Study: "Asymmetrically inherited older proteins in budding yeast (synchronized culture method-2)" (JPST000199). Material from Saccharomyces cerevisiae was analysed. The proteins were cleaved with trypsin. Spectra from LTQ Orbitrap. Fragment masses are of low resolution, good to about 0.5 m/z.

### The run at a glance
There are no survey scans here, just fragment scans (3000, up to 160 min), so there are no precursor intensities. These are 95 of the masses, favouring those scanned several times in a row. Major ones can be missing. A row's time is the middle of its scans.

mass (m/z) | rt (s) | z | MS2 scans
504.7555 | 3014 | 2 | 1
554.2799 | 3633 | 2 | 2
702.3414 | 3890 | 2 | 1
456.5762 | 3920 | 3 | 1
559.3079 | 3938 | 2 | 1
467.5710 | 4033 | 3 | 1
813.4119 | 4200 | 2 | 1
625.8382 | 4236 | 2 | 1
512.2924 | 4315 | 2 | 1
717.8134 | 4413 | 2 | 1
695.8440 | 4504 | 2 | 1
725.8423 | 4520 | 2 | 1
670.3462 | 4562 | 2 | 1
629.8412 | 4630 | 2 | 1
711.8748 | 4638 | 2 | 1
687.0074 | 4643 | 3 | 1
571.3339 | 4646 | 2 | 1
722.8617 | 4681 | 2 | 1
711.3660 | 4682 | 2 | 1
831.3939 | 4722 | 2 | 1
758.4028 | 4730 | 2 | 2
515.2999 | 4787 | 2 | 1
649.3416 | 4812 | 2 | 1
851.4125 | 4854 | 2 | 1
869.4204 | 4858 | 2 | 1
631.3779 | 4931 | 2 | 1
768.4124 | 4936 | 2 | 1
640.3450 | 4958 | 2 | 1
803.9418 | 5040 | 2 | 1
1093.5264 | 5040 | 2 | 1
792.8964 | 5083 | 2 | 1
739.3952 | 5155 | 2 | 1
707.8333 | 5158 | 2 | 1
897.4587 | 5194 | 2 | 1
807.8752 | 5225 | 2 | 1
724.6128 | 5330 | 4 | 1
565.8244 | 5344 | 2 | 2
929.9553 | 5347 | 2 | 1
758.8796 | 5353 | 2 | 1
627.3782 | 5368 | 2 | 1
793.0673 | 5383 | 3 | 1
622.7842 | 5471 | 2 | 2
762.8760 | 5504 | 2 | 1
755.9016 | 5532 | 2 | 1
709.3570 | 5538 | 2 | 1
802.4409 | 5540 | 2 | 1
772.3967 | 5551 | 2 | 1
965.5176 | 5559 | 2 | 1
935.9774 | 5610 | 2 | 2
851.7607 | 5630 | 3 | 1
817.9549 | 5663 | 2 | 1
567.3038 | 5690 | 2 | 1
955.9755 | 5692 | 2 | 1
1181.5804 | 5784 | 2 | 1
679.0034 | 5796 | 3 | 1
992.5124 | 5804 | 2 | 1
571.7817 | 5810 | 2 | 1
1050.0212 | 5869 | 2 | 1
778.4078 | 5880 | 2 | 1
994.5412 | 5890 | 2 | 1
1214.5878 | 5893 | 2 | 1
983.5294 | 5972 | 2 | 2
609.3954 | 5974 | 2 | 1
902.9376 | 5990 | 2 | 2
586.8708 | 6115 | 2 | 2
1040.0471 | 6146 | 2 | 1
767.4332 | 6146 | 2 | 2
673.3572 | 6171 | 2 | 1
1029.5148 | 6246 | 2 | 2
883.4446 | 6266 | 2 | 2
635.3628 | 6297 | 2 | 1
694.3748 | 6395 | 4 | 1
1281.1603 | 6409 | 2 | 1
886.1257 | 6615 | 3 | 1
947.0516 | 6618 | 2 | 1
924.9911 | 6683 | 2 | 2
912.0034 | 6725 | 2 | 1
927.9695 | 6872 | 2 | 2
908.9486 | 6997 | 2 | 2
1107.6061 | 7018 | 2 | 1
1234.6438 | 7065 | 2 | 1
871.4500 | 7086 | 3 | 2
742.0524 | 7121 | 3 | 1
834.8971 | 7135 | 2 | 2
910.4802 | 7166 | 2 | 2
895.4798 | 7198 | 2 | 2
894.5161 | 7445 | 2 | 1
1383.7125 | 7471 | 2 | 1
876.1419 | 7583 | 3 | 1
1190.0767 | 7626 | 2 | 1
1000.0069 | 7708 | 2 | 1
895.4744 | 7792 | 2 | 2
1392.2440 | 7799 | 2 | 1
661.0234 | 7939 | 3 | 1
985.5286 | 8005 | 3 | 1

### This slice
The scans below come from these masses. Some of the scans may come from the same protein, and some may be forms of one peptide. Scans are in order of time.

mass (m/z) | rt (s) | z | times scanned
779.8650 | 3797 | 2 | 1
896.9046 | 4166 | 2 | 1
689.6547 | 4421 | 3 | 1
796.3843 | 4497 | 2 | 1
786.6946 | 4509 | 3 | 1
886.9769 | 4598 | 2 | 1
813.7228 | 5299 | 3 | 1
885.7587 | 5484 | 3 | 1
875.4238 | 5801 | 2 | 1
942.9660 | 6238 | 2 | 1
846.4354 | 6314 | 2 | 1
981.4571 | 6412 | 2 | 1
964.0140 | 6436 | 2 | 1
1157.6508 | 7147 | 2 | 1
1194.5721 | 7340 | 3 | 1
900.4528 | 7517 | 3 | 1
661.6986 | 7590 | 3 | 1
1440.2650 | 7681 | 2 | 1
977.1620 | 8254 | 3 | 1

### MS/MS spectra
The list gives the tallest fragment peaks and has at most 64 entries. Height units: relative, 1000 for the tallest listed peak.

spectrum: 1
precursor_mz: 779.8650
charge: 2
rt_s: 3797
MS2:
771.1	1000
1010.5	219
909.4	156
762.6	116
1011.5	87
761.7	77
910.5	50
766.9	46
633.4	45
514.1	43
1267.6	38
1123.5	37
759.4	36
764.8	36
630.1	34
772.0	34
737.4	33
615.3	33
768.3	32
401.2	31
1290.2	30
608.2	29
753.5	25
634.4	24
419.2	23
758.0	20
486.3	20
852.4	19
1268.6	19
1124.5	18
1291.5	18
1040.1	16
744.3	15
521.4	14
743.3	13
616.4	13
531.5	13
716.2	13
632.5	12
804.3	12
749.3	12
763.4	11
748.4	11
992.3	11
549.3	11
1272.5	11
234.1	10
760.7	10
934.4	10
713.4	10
Peptide matches:
1. QYGSITGDESSTVSK | 0.99
Protein: mRNA cap guanine-N(7) methyltransferase (ABD1, P32783)
Fragment annotation:
m/z 771.1: p-H2O++
m/z 1010.5: y10+
m/z 909.4: y9+
m/z 1011.5: y10+ isotope
m/z 910.5: y9+ isotope
m/z 633.4: b6-NH3+
m/z 1267.6: y13+
m/z 1123.5: y11+
m/z 737.4: y7+
m/z 608.2: y6+
m/z 419.2: b4-NH3+
m/z 1268.6: y13+ isotope
m/z 1124.5: y11+ isotope
m/z 804.3: b8-H2O+
m/z 234.1: y2+

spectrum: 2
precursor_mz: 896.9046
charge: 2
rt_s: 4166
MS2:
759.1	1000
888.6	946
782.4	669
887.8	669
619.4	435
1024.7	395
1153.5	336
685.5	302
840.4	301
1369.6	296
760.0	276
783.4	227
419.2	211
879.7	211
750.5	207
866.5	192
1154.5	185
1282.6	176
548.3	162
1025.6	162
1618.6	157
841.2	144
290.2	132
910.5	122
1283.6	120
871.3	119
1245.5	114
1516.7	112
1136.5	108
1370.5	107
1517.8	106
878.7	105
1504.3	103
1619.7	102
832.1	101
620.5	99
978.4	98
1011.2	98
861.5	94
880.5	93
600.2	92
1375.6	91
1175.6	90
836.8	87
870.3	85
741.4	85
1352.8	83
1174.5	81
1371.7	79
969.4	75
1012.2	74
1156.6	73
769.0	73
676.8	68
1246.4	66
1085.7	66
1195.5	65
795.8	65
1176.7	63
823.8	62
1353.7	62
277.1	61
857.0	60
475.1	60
Peptide matches:
1. IYFSEENKYAEEDR | 0.99
Protein: LSM1-LSM7 complex subunit LSM1 (LSM1, P47017)
Fragment annotation:
m/z 759.1: y12++
m/z 782.4: y6+
m/z 887.8: p-H2O++
m/z 619.4: y5+
m/z 1024.7: y8+
m/z 1153.5: y9+
m/z 685.5: y11++
m/z 840.4: y13++
m/z 1369.6: y11+
m/z 783.4: y6+ isotope
m/z 419.2: y3+
m/z 866.5: b7-NH3+
m/z 1154.5: y9+ isotope
m/z 1282.6: y10+
m/z 548.3: y4+
m/z 1025.6: y8+ isotope
m/z 1618.6: b13+
m/z 290.2: y2+
m/z 910.5: y7+
m/z 1283.6: y10+ isotope
m/z 1245.5: b10+
m/z 1516.7: y12+
m/z 1136.5: y9-NH3+
m/z 1370.5: y11+ isotope
m/z 1517.8: y12+ isotope
m/z 1619.7: b13+ isotope
m/z 620.5: y5+ isotope
m/z 741.4: a6+
m/z 1174.5: b9+
m/z 1156.6: b9-H2O+
m/z 1246.4: b10+ isotope
m/z 277.1: b2+

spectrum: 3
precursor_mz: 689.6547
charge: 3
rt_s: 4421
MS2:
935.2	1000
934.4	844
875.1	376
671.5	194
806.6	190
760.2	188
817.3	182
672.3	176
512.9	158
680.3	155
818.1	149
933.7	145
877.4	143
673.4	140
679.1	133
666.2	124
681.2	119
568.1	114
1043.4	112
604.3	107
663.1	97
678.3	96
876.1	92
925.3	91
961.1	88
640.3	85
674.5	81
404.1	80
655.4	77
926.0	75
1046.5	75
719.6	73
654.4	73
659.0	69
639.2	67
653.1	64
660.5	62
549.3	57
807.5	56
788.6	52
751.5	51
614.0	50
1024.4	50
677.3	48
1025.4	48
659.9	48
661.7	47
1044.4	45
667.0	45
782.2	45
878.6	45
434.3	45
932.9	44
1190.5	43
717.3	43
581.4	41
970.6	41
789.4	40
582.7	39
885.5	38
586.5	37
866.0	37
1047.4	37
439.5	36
Peptide matches:
1. NM(ox)ATGGIAAGAAATSSGLSGGMTP | 0.40
2. NMATGGIAAGAAATSSGLSGGM(ox)TP | 0.05
The fragments leave the site open.
Protein: Transcription elongation factor SPT5 (SPT5, P27692), if the peptide is right
Fragment annotation (best match):
m/z 806.6: y9+
m/z 760.2: b18++
m/z 926.0: b22++
m/z 549.3: y6+
m/z 807.5: y9+ isotope
m/z 434.3: b4+

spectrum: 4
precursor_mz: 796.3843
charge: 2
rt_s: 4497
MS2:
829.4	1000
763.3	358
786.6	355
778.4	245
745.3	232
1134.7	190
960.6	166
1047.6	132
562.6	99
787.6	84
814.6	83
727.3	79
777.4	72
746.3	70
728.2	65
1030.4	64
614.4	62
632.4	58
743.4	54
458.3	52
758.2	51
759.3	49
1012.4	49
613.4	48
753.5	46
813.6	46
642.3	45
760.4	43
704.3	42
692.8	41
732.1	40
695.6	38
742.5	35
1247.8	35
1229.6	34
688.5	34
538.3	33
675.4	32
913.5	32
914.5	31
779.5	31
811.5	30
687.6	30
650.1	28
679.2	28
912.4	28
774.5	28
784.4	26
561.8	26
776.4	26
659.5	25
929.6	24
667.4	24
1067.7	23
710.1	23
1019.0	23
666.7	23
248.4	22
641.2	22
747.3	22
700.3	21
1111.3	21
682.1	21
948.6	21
Peptide matches:
1. TDQISSMPGINEATK | 0.99
Protein: Tricalbin-2 (TCB2, P48231)
Fragment annotation:
m/z 829.4: y8+
m/z 763.3: b7+
m/z 745.3: b7-H2O+
m/z 1134.7: y11+
m/z 960.6: y9+
m/z 1047.6: y10+
m/z 562.6: y5+
m/z 614.4: b6-H2O+
m/z 632.4: b6+
m/z 458.3: b4+
m/z 1012.4: b10-H2O+
m/z 1247.8: y12+
m/z 675.4: y6+
m/z 811.5: y8-H2O+
m/z 248.4: y2+

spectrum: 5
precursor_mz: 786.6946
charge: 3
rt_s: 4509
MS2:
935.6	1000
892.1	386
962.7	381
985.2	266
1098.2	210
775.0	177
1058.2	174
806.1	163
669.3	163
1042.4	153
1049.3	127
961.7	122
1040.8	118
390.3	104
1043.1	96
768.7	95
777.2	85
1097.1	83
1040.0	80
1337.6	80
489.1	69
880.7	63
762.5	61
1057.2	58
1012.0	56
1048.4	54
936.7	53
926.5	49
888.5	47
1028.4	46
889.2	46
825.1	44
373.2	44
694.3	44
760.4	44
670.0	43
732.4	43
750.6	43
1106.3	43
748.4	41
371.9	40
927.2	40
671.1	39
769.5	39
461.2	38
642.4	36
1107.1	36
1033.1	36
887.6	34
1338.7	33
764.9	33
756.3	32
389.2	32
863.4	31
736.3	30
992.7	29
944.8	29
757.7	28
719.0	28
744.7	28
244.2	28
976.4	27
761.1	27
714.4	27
Peptide matches:
1. C(cam)NDVSGDSSVPVLHC(cam)NEVIEK | 0.99
Protein: U3 small nucleolar RNA-associated protein 8 (UTP8, P53276)
Fragment annotation:
m/z 935.6: y17++
m/z 892.1: y16++
m/z 985.2: y18++ or b18++
m/z 806.1: y14++
m/z 669.3: y11++
m/z 1042.4: y19++ or b19++
m/z 1337.6: y11+
m/z 489.1: b4+
m/z 762.5: y13++
m/z 1028.4: y8+
m/z 1106.3: b20++
m/z 1338.7: y11+ isotope
m/z 389.2: y3+
m/z 863.4: y15++
m/z 719.0: y12++

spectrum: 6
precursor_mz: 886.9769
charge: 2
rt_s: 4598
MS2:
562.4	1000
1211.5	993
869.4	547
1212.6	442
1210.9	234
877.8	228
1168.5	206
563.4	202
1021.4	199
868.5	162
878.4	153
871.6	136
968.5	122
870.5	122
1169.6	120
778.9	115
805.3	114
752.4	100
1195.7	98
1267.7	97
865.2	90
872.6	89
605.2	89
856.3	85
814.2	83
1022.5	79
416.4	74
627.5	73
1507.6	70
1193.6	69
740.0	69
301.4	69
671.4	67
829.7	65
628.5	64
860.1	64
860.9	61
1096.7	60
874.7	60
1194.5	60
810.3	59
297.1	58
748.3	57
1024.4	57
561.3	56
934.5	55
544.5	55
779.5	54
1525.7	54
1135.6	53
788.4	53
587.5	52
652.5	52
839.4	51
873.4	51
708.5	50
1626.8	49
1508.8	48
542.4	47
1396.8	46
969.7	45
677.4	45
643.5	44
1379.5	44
Peptide matches:
1. K(+6)LEEVFSEQDPAQLK(+6) | 0.99
Protein: Dihydrofolate reductase (DFR1, P07807)
Fragment annotation:
m/z 562.4: y5+
m/z 1211.5: b10+
m/z 1212.6: b10+ isotope
m/z 877.8: p-H2O++
m/z 1168.5: y10+
m/z 563.4: y5+ isotope
m/z 1021.4: y9+
m/z 968.5: b8+
m/z 1169.6: y10+ isotope
m/z 805.3: y7+
m/z 752.4: b6+
m/z 1267.7: y11+
m/z 605.2: b5+
m/z 1022.5: y9+ isotope
m/z 1193.6: b10-H2O+
m/z 1096.7: b9+
m/z 934.5: y8+
m/z 1525.7: y13+
m/z 788.4: y7-NH3+
m/z 587.5: b5-H2O+
m/z 839.4: b7+
m/z 1396.8: y12+
m/z 969.7: b8+ isotope
m/z 677.4: y6+

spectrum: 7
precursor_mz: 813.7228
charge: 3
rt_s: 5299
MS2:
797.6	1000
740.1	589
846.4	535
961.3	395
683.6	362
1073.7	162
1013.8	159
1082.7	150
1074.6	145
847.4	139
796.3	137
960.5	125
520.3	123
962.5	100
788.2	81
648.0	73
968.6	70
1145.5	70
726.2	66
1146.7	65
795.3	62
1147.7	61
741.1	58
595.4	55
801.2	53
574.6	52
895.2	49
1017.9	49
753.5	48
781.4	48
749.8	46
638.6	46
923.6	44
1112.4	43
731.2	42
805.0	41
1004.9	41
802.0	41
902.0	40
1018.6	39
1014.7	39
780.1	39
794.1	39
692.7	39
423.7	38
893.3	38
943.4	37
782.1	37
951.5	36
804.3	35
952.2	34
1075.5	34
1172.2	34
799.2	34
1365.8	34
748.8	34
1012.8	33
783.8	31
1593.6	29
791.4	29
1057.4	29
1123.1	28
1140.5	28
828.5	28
Peptide matches:
1. FKEVFEDHDFAIDPTQPEFK | 0.99
Protein: Pre-rRNA-processing protein ESF1 (ESF1, Q06344)
Fragment annotation:
m/z 797.6: b13++
m/z 740.1: b12++
m/z 846.4: y7+
m/z 961.3: y8+
m/z 683.6: b11++
m/z 1073.7: b18++ or y18-H2O++
m/z 1082.7: y18++
m/z 847.4: y7+ isotope
m/z 960.5: b16++
m/z 520.3: y4+
m/z 962.5: y8+ isotope
m/z 788.2: b13-H2O++
m/z 968.6: y16++
m/z 1145.5: y10+
m/z 1017.9: y17++
m/z 423.7: y7++
m/z 943.4: y8-H2O+
m/z 1593.6: b13+

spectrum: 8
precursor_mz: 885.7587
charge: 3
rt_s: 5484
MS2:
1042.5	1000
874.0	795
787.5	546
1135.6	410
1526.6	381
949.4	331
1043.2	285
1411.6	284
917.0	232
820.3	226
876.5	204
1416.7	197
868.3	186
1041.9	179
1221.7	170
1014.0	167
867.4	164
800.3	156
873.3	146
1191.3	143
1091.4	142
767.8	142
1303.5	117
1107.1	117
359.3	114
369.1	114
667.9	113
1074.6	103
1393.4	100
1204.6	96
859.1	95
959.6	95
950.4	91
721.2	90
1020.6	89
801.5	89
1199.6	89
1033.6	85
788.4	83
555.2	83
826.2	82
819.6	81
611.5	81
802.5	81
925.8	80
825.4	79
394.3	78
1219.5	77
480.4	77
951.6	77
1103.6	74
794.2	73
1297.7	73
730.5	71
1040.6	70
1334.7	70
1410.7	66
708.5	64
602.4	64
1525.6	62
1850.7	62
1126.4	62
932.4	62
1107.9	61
Peptide matches:
1. QEQGEGETFDTVIFDTAPTGHTLR(+6) | 0.99
Protein: ATPase GET3 (GET3, Q12154)
Fragment annotation:
m/z 1042.5: y19++
m/z 787.5: y7+
m/z 1135.6: y21++
m/z 949.4: y17++
m/z 1416.7: b13-H2O+ or y13-NH3+
m/z 1221.7: y11+
m/z 1014.0: y18++
m/z 800.3: y22+++
m/z 767.8: y14++
m/z 1303.5: b12-H2O+
m/z 1107.1: y20++
m/z 369.1: b3-NH3+
m/z 667.9: y12++
m/z 1074.6: y10+
m/z 1204.6: y11-NH3+ or b11-H2O+
m/z 859.1: b8+
m/z 959.6: y9+
m/z 1199.6: y22++
m/z 1033.6: y19-H2O++ or b19++
m/z 788.4: y7+ isotope
m/z 555.2: b5-NH3+
m/z 611.5: y11++
m/z 925.8: b17-H2O++
m/z 825.4: y15++
m/z 394.3: y7++
m/z 480.4: y9++
m/z 1103.6: b10-H2O+
m/z 1334.7: y12+
m/z 708.5: y13-H2O++
m/z 1850.7: b17-H2O+

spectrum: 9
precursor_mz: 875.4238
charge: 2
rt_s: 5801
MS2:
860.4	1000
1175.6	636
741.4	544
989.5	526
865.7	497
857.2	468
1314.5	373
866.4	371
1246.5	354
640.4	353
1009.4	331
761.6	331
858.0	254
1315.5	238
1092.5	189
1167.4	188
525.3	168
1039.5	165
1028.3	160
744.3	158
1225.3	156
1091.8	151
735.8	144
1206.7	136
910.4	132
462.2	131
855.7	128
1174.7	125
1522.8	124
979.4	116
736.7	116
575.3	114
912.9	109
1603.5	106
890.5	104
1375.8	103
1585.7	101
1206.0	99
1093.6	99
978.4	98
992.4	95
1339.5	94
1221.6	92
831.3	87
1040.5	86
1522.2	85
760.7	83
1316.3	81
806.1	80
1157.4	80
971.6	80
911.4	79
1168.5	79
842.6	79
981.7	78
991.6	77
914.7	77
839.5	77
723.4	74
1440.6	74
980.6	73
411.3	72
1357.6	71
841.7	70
Peptide matches:
1. INFEAWELTDNTYK(+6) | 0.90
Protein: Suppressor protein SRP40 (SRP40, P32583)
Fragment annotation:
m/z 860.4: y7+
m/z 1175.6: y9+
m/z 989.5: y8+
m/z 866.4: p-H2O++
m/z 1246.5: y10+
m/z 761.6: b6+ or y12++
m/z 744.3: b6-NH3+
m/z 1522.8: y12+
m/z 575.3: b5+
m/z 890.5: b7+
m/z 1375.8: y11+
m/z 1157.4: y9-H2O+
m/z 971.6: y8-H2O+
m/z 842.6: y7-H2O+
m/z 1357.6: y11-H2O+

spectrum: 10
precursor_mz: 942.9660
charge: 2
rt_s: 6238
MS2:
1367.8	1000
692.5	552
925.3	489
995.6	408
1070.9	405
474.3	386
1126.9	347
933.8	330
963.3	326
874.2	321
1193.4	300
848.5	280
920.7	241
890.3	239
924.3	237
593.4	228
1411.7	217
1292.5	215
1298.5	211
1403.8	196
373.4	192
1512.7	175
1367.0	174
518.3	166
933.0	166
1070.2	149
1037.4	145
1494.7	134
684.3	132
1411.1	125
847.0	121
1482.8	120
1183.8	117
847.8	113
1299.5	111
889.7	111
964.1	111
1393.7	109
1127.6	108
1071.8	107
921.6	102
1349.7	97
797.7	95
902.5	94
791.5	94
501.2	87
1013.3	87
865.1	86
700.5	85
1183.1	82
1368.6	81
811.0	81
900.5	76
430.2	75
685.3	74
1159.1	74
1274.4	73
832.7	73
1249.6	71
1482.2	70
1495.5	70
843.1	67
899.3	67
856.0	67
Peptide matches:
1. WSEDPSGMFGVVLTPTR(+6) | 0.99
Protein: ATP-dependent RNA helicase DBP8 (DBP8, P38719)
Fragment annotation:
m/z 1367.8: y13+
m/z 692.5: y6+
m/z 995.6: y9+
m/z 1126.9: y10+
m/z 933.8: p-H2O++
m/z 848.5: y8+
m/z 890.3: b8+
m/z 593.4: y5+
m/z 1292.5: b12+
m/z 518.3: b4+
m/z 1037.4: b9+
m/z 684.3: b6-H2O+ or y13++
m/z 1482.8: y14+
m/z 1183.8: y11+
m/z 791.5: y7+
m/z 501.2: b4-NH3+
m/z 1274.4: b12-H2O+

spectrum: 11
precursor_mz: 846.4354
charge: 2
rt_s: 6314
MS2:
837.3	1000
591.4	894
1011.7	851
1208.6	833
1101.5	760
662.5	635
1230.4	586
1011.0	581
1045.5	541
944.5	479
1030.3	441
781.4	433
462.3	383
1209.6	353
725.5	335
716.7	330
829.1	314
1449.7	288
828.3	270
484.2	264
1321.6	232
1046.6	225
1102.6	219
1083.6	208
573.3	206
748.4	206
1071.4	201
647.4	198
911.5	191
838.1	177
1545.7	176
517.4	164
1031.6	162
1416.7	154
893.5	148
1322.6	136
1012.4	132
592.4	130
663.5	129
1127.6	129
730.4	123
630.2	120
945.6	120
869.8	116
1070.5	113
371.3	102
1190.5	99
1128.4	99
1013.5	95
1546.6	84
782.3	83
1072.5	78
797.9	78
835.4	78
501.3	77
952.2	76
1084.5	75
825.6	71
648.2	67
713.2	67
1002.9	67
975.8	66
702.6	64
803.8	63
Peptide matches:
1. IEQIYTYLAEWEK(+6) | 0.99
Protein: Midasin (MDN1, Q12019)
Fragment annotation:
m/z 837.3: p-H2O++
m/z 1208.6: y9+
m/z 1045.5: y8+
m/z 944.5: y7+
m/z 781.4: y6+
m/z 1209.6: y9+ isotope
m/z 725.5: y11++
m/z 1449.7: y11+
m/z 484.2: b4+
m/z 1321.6: y10+
m/z 1046.6: y8+ isotope
m/z 748.4: b6+
m/z 647.4: b5+
m/z 911.5: b7+
m/z 893.5: b7-H2O+
m/z 1322.6: y10+ isotope
m/z 730.4: b6-H2O+
m/z 630.2: b5-NH3+
m/z 945.6: y7+ isotope
m/z 371.3: b3+
m/z 1190.5: y9-H2O+
m/z 782.3: y6+ isotope

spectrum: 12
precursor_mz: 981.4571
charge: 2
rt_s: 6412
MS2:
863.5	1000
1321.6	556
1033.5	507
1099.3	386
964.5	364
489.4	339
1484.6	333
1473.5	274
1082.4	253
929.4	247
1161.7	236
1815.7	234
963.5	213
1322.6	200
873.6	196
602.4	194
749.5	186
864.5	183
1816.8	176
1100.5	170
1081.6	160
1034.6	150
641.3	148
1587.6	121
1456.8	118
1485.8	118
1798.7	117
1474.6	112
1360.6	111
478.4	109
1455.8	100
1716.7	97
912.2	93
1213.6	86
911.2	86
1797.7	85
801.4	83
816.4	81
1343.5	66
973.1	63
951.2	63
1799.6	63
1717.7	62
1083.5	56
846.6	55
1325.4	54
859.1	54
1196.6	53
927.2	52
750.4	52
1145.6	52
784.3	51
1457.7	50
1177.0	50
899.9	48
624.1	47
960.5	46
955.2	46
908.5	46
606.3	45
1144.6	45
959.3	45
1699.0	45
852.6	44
Peptide matches:
1. DTNFYC(cam)QGINFINEVK | 0.99
Protein: Serine/threonine-protein phosphatase 2A activator 1 (RRD1, P40454)
Fragment annotation:
m/z 863.5: y7+
m/z 1321.6: y11+
m/z 1033.5: y9+
m/z 1099.3: b9+
m/z 489.4: y4+
m/z 1484.6: y12+
m/z 1473.5: b12+
m/z 1082.4: b9-NH3+
m/z 929.4: b7+
m/z 1161.7: y10+
m/z 1815.7: b15+
m/z 1322.6: y11+ isotope
m/z 873.6: y14++
m/z 602.4: y5+
m/z 749.5: y6+
m/z 864.5: y7+ isotope
m/z 1816.8: b15+ isotope
m/z 1100.5: b9+ isotope
m/z 1081.6: b9-H2O+
m/z 1034.6: y9+ isotope
m/z 641.3: b5+
m/z 1587.6: b13+
m/z 1456.8: b12-NH3+
m/z 1485.8: y12+ isotope
m/z 1798.7: b15-NH3+
m/z 1474.6: b12+ isotope
m/z 1360.6: b11+
m/z 478.4: b4+
m/z 1455.8: b12-H2O+
m/z 1716.7: b14+
m/z 912.2: b7-NH3+
m/z 1213.6: b10+
m/z 911.2: b7-H2O+
m/z 1797.7: b15-H2O+
m/z 801.4: b6+
m/z 816.4: y13++
m/z 1343.5: b11-NH3+
m/z 1799.6: b15-NH3+ isotope
m/z 1717.7: b14+ isotope
m/z 1083.5: b9-NH3+ isotope
m/z 846.6: y7-NH3+
m/z 1196.6: b10-NH3+
m/z 750.4: y6+ isotope
m/z 784.3: b6-NH3+
m/z 1457.7: b12-NH3+ isotope
m/z 624.1: b5-NH3+
m/z 1144.6: y10-NH3+

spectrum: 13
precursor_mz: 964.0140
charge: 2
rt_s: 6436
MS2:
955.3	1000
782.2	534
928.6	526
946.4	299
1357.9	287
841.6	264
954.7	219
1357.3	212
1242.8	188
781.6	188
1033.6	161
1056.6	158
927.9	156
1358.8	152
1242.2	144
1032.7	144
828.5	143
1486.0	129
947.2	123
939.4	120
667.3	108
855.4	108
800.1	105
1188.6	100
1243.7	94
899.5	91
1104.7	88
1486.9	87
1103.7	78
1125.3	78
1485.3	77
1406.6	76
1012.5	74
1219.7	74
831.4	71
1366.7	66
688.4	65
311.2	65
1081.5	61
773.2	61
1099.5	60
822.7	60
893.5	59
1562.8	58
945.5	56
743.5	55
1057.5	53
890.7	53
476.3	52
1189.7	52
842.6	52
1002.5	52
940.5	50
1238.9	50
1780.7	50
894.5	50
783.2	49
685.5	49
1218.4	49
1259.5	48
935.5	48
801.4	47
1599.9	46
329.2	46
Peptide matches:
1. EAQIK(+6)DWVENELEALK(+6) | 0.45
Protein: Fatty acid synthase subunit alpha (FAS2, P19097), if the peptide is right
Fragment annotation:
m/z 955.3: p-H2O++
m/z 1033.6: y9-NH3+
m/z 1032.7: y9-H2O+
m/z 1486.0: y12+
m/z 667.3: y11-H2O++
m/z 800.1: y13++
m/z 899.5: y15++
m/z 1486.9: y12+ isotope
m/z 831.4: b14++
m/z 311.2: b3-H2O+
m/z 822.7: y7+
m/z 1562.8: a13+
m/z 743.5: y12++
m/z 890.7: y15-H2O++
m/z 476.3: y8++
m/z 329.2: b3+

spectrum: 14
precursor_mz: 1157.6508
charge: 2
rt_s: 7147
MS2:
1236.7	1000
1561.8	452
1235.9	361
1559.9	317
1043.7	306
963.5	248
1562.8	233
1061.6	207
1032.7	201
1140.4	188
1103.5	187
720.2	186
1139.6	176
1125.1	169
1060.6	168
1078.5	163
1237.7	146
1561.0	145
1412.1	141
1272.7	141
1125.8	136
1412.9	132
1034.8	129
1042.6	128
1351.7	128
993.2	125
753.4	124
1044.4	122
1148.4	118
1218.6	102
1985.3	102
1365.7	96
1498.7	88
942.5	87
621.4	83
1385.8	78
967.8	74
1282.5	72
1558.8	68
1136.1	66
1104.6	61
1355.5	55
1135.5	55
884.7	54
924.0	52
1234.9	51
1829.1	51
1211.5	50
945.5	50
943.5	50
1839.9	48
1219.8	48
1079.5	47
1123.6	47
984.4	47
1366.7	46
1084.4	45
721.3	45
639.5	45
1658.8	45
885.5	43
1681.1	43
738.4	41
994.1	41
Peptide matches:
1. ELIHQNEVPLVLLSSGVGVTPL | 0.90
Protein: Flavohemoprotein (YHB1, P39676)
Fragment annotation:
m/z 1236.7: y13-H2O+
m/z 1043.7: b20++ or b9-NH3+
m/z 963.5: b8+
m/z 1032.7: a9+
m/z 1060.6: b9+
m/z 1237.7: y13-H2O+ isotope
m/z 1272.7: b11+
m/z 1042.6: y11+
m/z 1351.7: y14+
m/z 993.2: b19++
m/z 1148.4: p-H2O++
m/z 621.4: b5+
m/z 1385.8: b12+
m/z 1829.1: b17+
m/z 945.5: b8-H2O+
m/z 1123.6: y12-H2O+

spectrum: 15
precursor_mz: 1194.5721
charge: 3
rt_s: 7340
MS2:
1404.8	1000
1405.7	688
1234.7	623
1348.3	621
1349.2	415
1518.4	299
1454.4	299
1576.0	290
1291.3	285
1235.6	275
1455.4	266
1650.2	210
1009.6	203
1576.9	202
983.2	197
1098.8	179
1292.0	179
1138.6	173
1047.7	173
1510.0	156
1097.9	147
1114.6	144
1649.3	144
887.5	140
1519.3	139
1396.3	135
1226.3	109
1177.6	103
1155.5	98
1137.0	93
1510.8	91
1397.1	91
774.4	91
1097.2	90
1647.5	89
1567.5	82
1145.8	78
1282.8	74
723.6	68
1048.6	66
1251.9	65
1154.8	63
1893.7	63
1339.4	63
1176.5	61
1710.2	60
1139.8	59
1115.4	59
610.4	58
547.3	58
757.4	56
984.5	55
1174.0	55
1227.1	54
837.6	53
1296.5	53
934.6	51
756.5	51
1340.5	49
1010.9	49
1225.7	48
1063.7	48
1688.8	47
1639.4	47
Peptide matches:
1. VGQFDQVLNLC(cam)LTEFENC(cam)YLEGNDIHALAAK | 0.99
Protein: Fatty acid synthase subunit beta (FAS1, P07149)
Fragment annotation:
m/z 1404.8: y24++
m/z 1234.7: y21++
m/z 1348.3: y23++
m/z 1518.4: y26++
m/z 1454.4: y25++
m/z 1576.0: y27++
m/z 1291.3: y22++
m/z 1009.6: y10+
m/z 983.2: y17++
m/z 1138.6: y11+
m/z 1047.7: y18++
m/z 1097.9: y19++
m/z 1114.6: b10+
m/z 1649.3: y28++
m/z 887.5: b8+
m/z 774.4: b7+
m/z 1647.5: b28++
m/z 1145.8: y20-H2O++
m/z 723.6: y7+
m/z 1251.9: y12+
m/z 1154.8: y20++
m/z 1139.8: y11+ isotope
m/z 1115.4: b10+ isotope
m/z 610.4: y6+
m/z 547.3: b5+
m/z 757.4: b7-NH3+
m/z 984.5: b9-NH3+
m/z 934.6: y9-H2O+
m/z 756.5: b7-H2O+
m/z 1225.7: y21-H2O++
m/z 1688.8: y15+

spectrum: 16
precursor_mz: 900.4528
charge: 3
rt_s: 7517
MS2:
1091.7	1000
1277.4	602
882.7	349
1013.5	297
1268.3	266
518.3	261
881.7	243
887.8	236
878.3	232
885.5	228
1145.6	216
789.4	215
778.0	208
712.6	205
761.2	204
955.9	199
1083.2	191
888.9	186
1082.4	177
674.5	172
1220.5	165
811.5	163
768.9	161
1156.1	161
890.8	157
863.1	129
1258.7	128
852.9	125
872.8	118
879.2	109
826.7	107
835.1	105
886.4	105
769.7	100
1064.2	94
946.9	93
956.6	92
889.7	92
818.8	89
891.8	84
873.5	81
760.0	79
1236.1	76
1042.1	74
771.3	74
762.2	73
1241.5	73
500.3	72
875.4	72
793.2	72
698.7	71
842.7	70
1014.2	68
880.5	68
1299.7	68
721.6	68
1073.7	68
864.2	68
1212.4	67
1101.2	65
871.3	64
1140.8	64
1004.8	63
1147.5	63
Peptide matches:
1. DGSSTSAANHVLTSLLNEIDGVEELK | 0.99
Protein: ATPase family gene 2 protein (AFG2, P32794)
Fragment annotation:
m/z 1091.7: b22++
m/z 1277.4: b25++
m/z 1013.5: b20++ or y9-H2O+
m/z 1268.3: b25-H2O++
m/z 518.3: y4+
m/z 885.5: y8-NH3+
m/z 1145.6: y10+
m/z 789.4: y7+
m/z 778.0: b16++
m/z 712.6: b15-H2O++
m/z 955.9: b19++
m/z 674.5: y6+
m/z 1220.5: b24++ or y23++
m/z 768.9: b16-H2O++
m/z 1156.1: b23++
m/z 1258.7: y11+
m/z 835.1: b17++
m/z 886.4: y8-NH3+ isotope
m/z 1042.1: b21++
m/z 1241.5: b13+
m/z 500.3: y4-H2O+

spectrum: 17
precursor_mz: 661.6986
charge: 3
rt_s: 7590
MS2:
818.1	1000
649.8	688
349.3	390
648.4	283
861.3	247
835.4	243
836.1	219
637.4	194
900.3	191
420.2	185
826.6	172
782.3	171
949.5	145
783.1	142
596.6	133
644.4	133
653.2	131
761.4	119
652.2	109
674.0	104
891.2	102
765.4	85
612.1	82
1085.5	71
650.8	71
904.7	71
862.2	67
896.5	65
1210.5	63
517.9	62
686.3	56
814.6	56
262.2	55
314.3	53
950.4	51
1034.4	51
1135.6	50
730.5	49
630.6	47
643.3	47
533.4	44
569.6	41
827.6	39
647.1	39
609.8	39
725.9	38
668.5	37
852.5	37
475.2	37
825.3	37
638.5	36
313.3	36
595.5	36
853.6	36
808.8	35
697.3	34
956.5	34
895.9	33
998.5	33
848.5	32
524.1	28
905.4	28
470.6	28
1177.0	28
Peptide matches:
1. ALEPIIQAIGESLDIASSR | 0.99
Protein: Midasin (MDN1, Q12019)
Fragment annotation:
m/z 818.1: b16++
m/z 349.3: y3+
m/z 648.4: y6+
m/z 861.3: b17++
m/z 835.4: y16++
m/z 637.4: b6+
m/z 900.3: y17++
m/z 420.2: y4+
m/z 826.6: y16-H2O++
m/z 782.3: b15++
m/z 949.5: b9+
m/z 761.4: y7+
m/z 674.0: y13++
m/z 891.2: y17-H2O++
m/z 765.4: b7+
m/z 612.1: b12++
m/z 517.9: y10++
m/z 262.2: y2+
m/z 314.3: b3+
m/z 950.4: b9+ isotope
m/z 1034.4: y10+
m/z 1135.6: b11+
m/z 730.5: y14++
m/z 533.4: y5+
m/z 609.8: y12++
m/z 725.9: b14++
m/z 668.5: b13++
m/z 475.2: b9++
m/z 638.5: b6+ isotope
m/z 956.5: y18++
m/z 848.5: y8+

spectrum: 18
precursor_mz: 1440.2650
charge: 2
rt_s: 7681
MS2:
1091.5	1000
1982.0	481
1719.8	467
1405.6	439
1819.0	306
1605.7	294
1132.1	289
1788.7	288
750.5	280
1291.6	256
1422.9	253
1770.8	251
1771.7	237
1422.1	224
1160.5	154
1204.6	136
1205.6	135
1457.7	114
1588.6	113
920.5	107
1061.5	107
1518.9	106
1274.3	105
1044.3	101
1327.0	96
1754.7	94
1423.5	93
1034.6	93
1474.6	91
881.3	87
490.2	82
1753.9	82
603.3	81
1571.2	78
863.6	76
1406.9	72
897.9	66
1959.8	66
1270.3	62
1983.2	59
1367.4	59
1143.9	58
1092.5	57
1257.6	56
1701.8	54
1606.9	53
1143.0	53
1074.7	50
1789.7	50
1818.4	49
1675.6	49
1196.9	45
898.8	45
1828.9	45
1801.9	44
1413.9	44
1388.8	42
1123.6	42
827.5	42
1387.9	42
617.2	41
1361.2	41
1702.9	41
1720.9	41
Peptide matches:
1. ILNEFPLAYVNSINSIGNGLFIDVEK | 0.99
Protein: Dihydroorotate dehydrogenase (fumarate) (URA1, P28272)
Fragment annotation:
m/z 1091.5: y10+
m/z 1982.0: y18+
m/z 1719.8: y16+
m/z 1405.6: y13+
m/z 1819.0: y17+
m/z 1605.7: y15+
m/z 1132.1: y21++
m/z 1788.7: b16+
m/z 750.5: y6+
m/z 1291.6: y12+
m/z 1770.8: b16-H2O+
m/z 1771.7: b16-H2O+ isotope
m/z 1160.5: b10+
m/z 1204.6: y11+
m/z 1457.7: b13-NH3+
m/z 1588.6: b14+
m/z 920.5: y8+
m/z 1061.5: b9+
m/z 1518.9: y14+
m/z 1044.3: b9-NH3+
m/z 1327.0: y24++
m/z 1034.6: y9+
m/z 1474.6: b13+
m/z 881.3: b8-NH3+
m/z 490.2: y4+
m/z 603.3: y5+
m/z 863.6: y7+
m/z 1959.8: b18+
m/z 1270.3: y23++
m/z 1983.2: y18+ isotope
m/z 1092.5: y10+ isotope
m/z 1257.6: b11-NH3+
m/z 1701.8: y16-H2O+
m/z 1606.9: y15+ isotope
m/z 1789.7: b16+ isotope
m/z 1828.9: b17-NH3+
m/z 1801.9: y17-NH3+
m/z 1388.8: y13-NH3+
m/z 827.5: b7+
m/z 617.2: b5+
m/z 1720.9: y16+ isotope

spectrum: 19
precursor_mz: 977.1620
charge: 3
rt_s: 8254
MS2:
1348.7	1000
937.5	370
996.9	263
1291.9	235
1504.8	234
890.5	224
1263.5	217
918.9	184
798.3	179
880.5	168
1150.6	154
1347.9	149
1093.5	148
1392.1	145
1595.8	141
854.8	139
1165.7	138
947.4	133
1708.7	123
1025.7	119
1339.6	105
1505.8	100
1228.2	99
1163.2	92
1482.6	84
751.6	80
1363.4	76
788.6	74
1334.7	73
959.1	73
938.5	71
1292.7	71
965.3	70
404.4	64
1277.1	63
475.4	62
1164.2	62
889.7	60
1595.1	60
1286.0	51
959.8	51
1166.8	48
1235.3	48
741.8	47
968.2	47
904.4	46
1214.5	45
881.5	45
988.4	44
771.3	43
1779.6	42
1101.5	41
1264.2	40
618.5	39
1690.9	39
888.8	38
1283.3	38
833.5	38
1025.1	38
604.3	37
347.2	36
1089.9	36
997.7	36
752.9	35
Peptide matches:
1. K(+4)LGGSENNMTNNADDNEDIGNLVNK(+4)LK(+4) | 0.30
Protein: Pre-rRNA-processing protein ESF1 (ESF1, Q06344), if the peptide is right
Fragment annotation:
m/z 890.5: y16++
m/z 798.3: y14++
m/z 1150.6: b11+
m/z 947.4: y17++
m/z 833.5: y15++

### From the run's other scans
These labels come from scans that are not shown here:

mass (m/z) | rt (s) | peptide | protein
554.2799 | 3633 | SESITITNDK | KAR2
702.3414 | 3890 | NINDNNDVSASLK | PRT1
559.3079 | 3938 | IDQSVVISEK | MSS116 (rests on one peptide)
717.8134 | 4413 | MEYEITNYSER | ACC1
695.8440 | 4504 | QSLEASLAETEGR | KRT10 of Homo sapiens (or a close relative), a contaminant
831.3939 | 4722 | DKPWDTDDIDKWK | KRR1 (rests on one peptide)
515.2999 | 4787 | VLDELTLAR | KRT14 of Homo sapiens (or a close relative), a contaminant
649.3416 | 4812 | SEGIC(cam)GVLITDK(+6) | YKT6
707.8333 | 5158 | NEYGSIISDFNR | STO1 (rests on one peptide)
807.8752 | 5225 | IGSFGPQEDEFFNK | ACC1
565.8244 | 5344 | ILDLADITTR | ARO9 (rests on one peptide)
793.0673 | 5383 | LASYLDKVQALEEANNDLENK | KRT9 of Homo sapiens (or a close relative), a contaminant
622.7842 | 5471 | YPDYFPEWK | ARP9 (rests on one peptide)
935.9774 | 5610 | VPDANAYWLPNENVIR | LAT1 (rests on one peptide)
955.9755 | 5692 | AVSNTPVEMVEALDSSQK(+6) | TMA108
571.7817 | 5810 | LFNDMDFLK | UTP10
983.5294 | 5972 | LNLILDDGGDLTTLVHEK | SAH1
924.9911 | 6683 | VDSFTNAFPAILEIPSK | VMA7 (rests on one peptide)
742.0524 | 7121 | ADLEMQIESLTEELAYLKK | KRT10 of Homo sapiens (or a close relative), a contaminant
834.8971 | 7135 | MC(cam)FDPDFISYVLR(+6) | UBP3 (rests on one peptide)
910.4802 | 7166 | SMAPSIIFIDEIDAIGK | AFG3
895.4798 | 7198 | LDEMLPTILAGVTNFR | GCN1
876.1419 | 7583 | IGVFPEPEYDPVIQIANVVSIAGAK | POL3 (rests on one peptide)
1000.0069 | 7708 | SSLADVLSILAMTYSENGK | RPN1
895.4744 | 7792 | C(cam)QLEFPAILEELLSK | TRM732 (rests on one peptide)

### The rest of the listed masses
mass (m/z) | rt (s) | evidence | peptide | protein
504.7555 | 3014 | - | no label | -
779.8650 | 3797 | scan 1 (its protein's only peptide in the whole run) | QYGSITGDESSTVSK | ABD1 (rests on one peptide)
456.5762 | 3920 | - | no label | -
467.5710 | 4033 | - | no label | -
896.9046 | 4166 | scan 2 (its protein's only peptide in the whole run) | IYFSEENKYAEEDR | LSM1 (rests on one peptide)
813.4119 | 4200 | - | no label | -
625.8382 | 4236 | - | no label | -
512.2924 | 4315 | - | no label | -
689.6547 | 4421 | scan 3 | NM(ox)ATGGIAAGAAATSSGLSGGMTP (only a guess) | SPT5, if the peptide is right
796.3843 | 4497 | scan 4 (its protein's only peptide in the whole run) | TDQISSMPGINEATK | TCB2 (rests on one peptide)
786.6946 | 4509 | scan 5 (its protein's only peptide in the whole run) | C(cam)NDVSGDSSVPVLHC(cam)NEVIEK | UTP8 (rests on one peptide)
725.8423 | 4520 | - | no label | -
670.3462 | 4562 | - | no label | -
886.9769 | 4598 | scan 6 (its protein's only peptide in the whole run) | K(+6)LEEVFSEQDPAQLK(+6) | DFR1 (rests on one peptide)
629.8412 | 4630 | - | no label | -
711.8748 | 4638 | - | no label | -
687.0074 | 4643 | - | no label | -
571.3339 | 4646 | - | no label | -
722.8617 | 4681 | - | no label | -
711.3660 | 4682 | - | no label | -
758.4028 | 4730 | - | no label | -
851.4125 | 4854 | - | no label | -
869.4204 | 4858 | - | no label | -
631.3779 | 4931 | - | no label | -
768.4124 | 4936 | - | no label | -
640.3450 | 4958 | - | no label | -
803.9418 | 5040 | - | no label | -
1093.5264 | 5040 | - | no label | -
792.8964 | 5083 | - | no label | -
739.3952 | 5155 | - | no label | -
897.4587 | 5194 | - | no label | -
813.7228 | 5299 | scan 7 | FKEVFEDHDFAIDPTQPEFK | ESF1
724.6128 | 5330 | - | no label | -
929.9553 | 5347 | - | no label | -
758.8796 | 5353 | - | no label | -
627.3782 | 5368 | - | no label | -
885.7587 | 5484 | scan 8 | QEQGEGETFDTVIFDTAPTGHTLR(+6) | GET3
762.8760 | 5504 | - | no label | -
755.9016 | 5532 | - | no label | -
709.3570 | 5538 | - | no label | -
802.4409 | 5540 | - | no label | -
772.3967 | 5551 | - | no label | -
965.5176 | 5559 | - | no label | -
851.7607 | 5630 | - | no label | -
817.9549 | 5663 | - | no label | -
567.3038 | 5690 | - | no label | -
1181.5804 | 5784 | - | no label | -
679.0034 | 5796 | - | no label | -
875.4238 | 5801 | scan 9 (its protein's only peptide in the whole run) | INFEAWELTDNTYK(+6) | SRP40 (rests on one peptide)
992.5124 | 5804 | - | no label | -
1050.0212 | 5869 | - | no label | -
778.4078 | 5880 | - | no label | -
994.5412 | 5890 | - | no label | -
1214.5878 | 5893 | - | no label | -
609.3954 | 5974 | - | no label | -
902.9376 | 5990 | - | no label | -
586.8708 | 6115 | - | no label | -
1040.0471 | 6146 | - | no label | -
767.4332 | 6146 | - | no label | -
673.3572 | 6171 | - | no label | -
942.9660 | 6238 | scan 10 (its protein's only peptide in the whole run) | WSEDPSGMFGVVLTPTR(+6) | DBP8 (rests on one peptide)
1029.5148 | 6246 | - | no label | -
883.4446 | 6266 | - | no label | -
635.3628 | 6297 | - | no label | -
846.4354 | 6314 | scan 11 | IEQIYTYLAEWEK(+6) | MDN1
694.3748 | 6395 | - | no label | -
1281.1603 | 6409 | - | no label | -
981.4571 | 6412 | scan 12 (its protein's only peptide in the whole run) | DTNFYC(cam)QGINFINEVK | RRD1 (rests on one peptide)
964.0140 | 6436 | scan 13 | EAQIK(+6)DWVENELEALK(+6) (only a guess) | FAS2, if the peptide is right
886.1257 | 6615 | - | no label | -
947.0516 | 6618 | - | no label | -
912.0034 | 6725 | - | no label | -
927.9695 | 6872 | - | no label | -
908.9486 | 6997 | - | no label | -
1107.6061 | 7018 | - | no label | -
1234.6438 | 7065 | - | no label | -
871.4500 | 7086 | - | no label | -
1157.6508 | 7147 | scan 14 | ELIHQNEVPLVLLSSGVGVTPL | YHB1
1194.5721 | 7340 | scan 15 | VGQFDQVLNLC(cam)LTEFENC(cam)YLEGNDIHALAAK | FAS1
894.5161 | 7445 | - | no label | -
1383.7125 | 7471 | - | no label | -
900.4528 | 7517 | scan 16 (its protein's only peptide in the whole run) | DGSSTSAANHVLTSLLNEIDGVEELK | AFG2 (rests on one peptide)
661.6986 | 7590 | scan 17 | ALEPIIQAIGESLDIASSR | MDN1
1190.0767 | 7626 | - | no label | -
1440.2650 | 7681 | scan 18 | ILNEFPLAYVNSINSIGNGLFIDVEK | URA1
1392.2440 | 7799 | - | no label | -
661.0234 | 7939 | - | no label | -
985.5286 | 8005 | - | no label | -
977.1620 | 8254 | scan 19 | K(+4)LGGSENNMTNNADDNEDIGNLVNK(+4)LK(+4) (only a guess) | ESF1, if the peptide is right

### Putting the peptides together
- Scans 11 and 17: 2 peptides of Midasin (MDN1, Q12019). These scans cover residues 565-583 and 3344-3356 of its 4910 residues.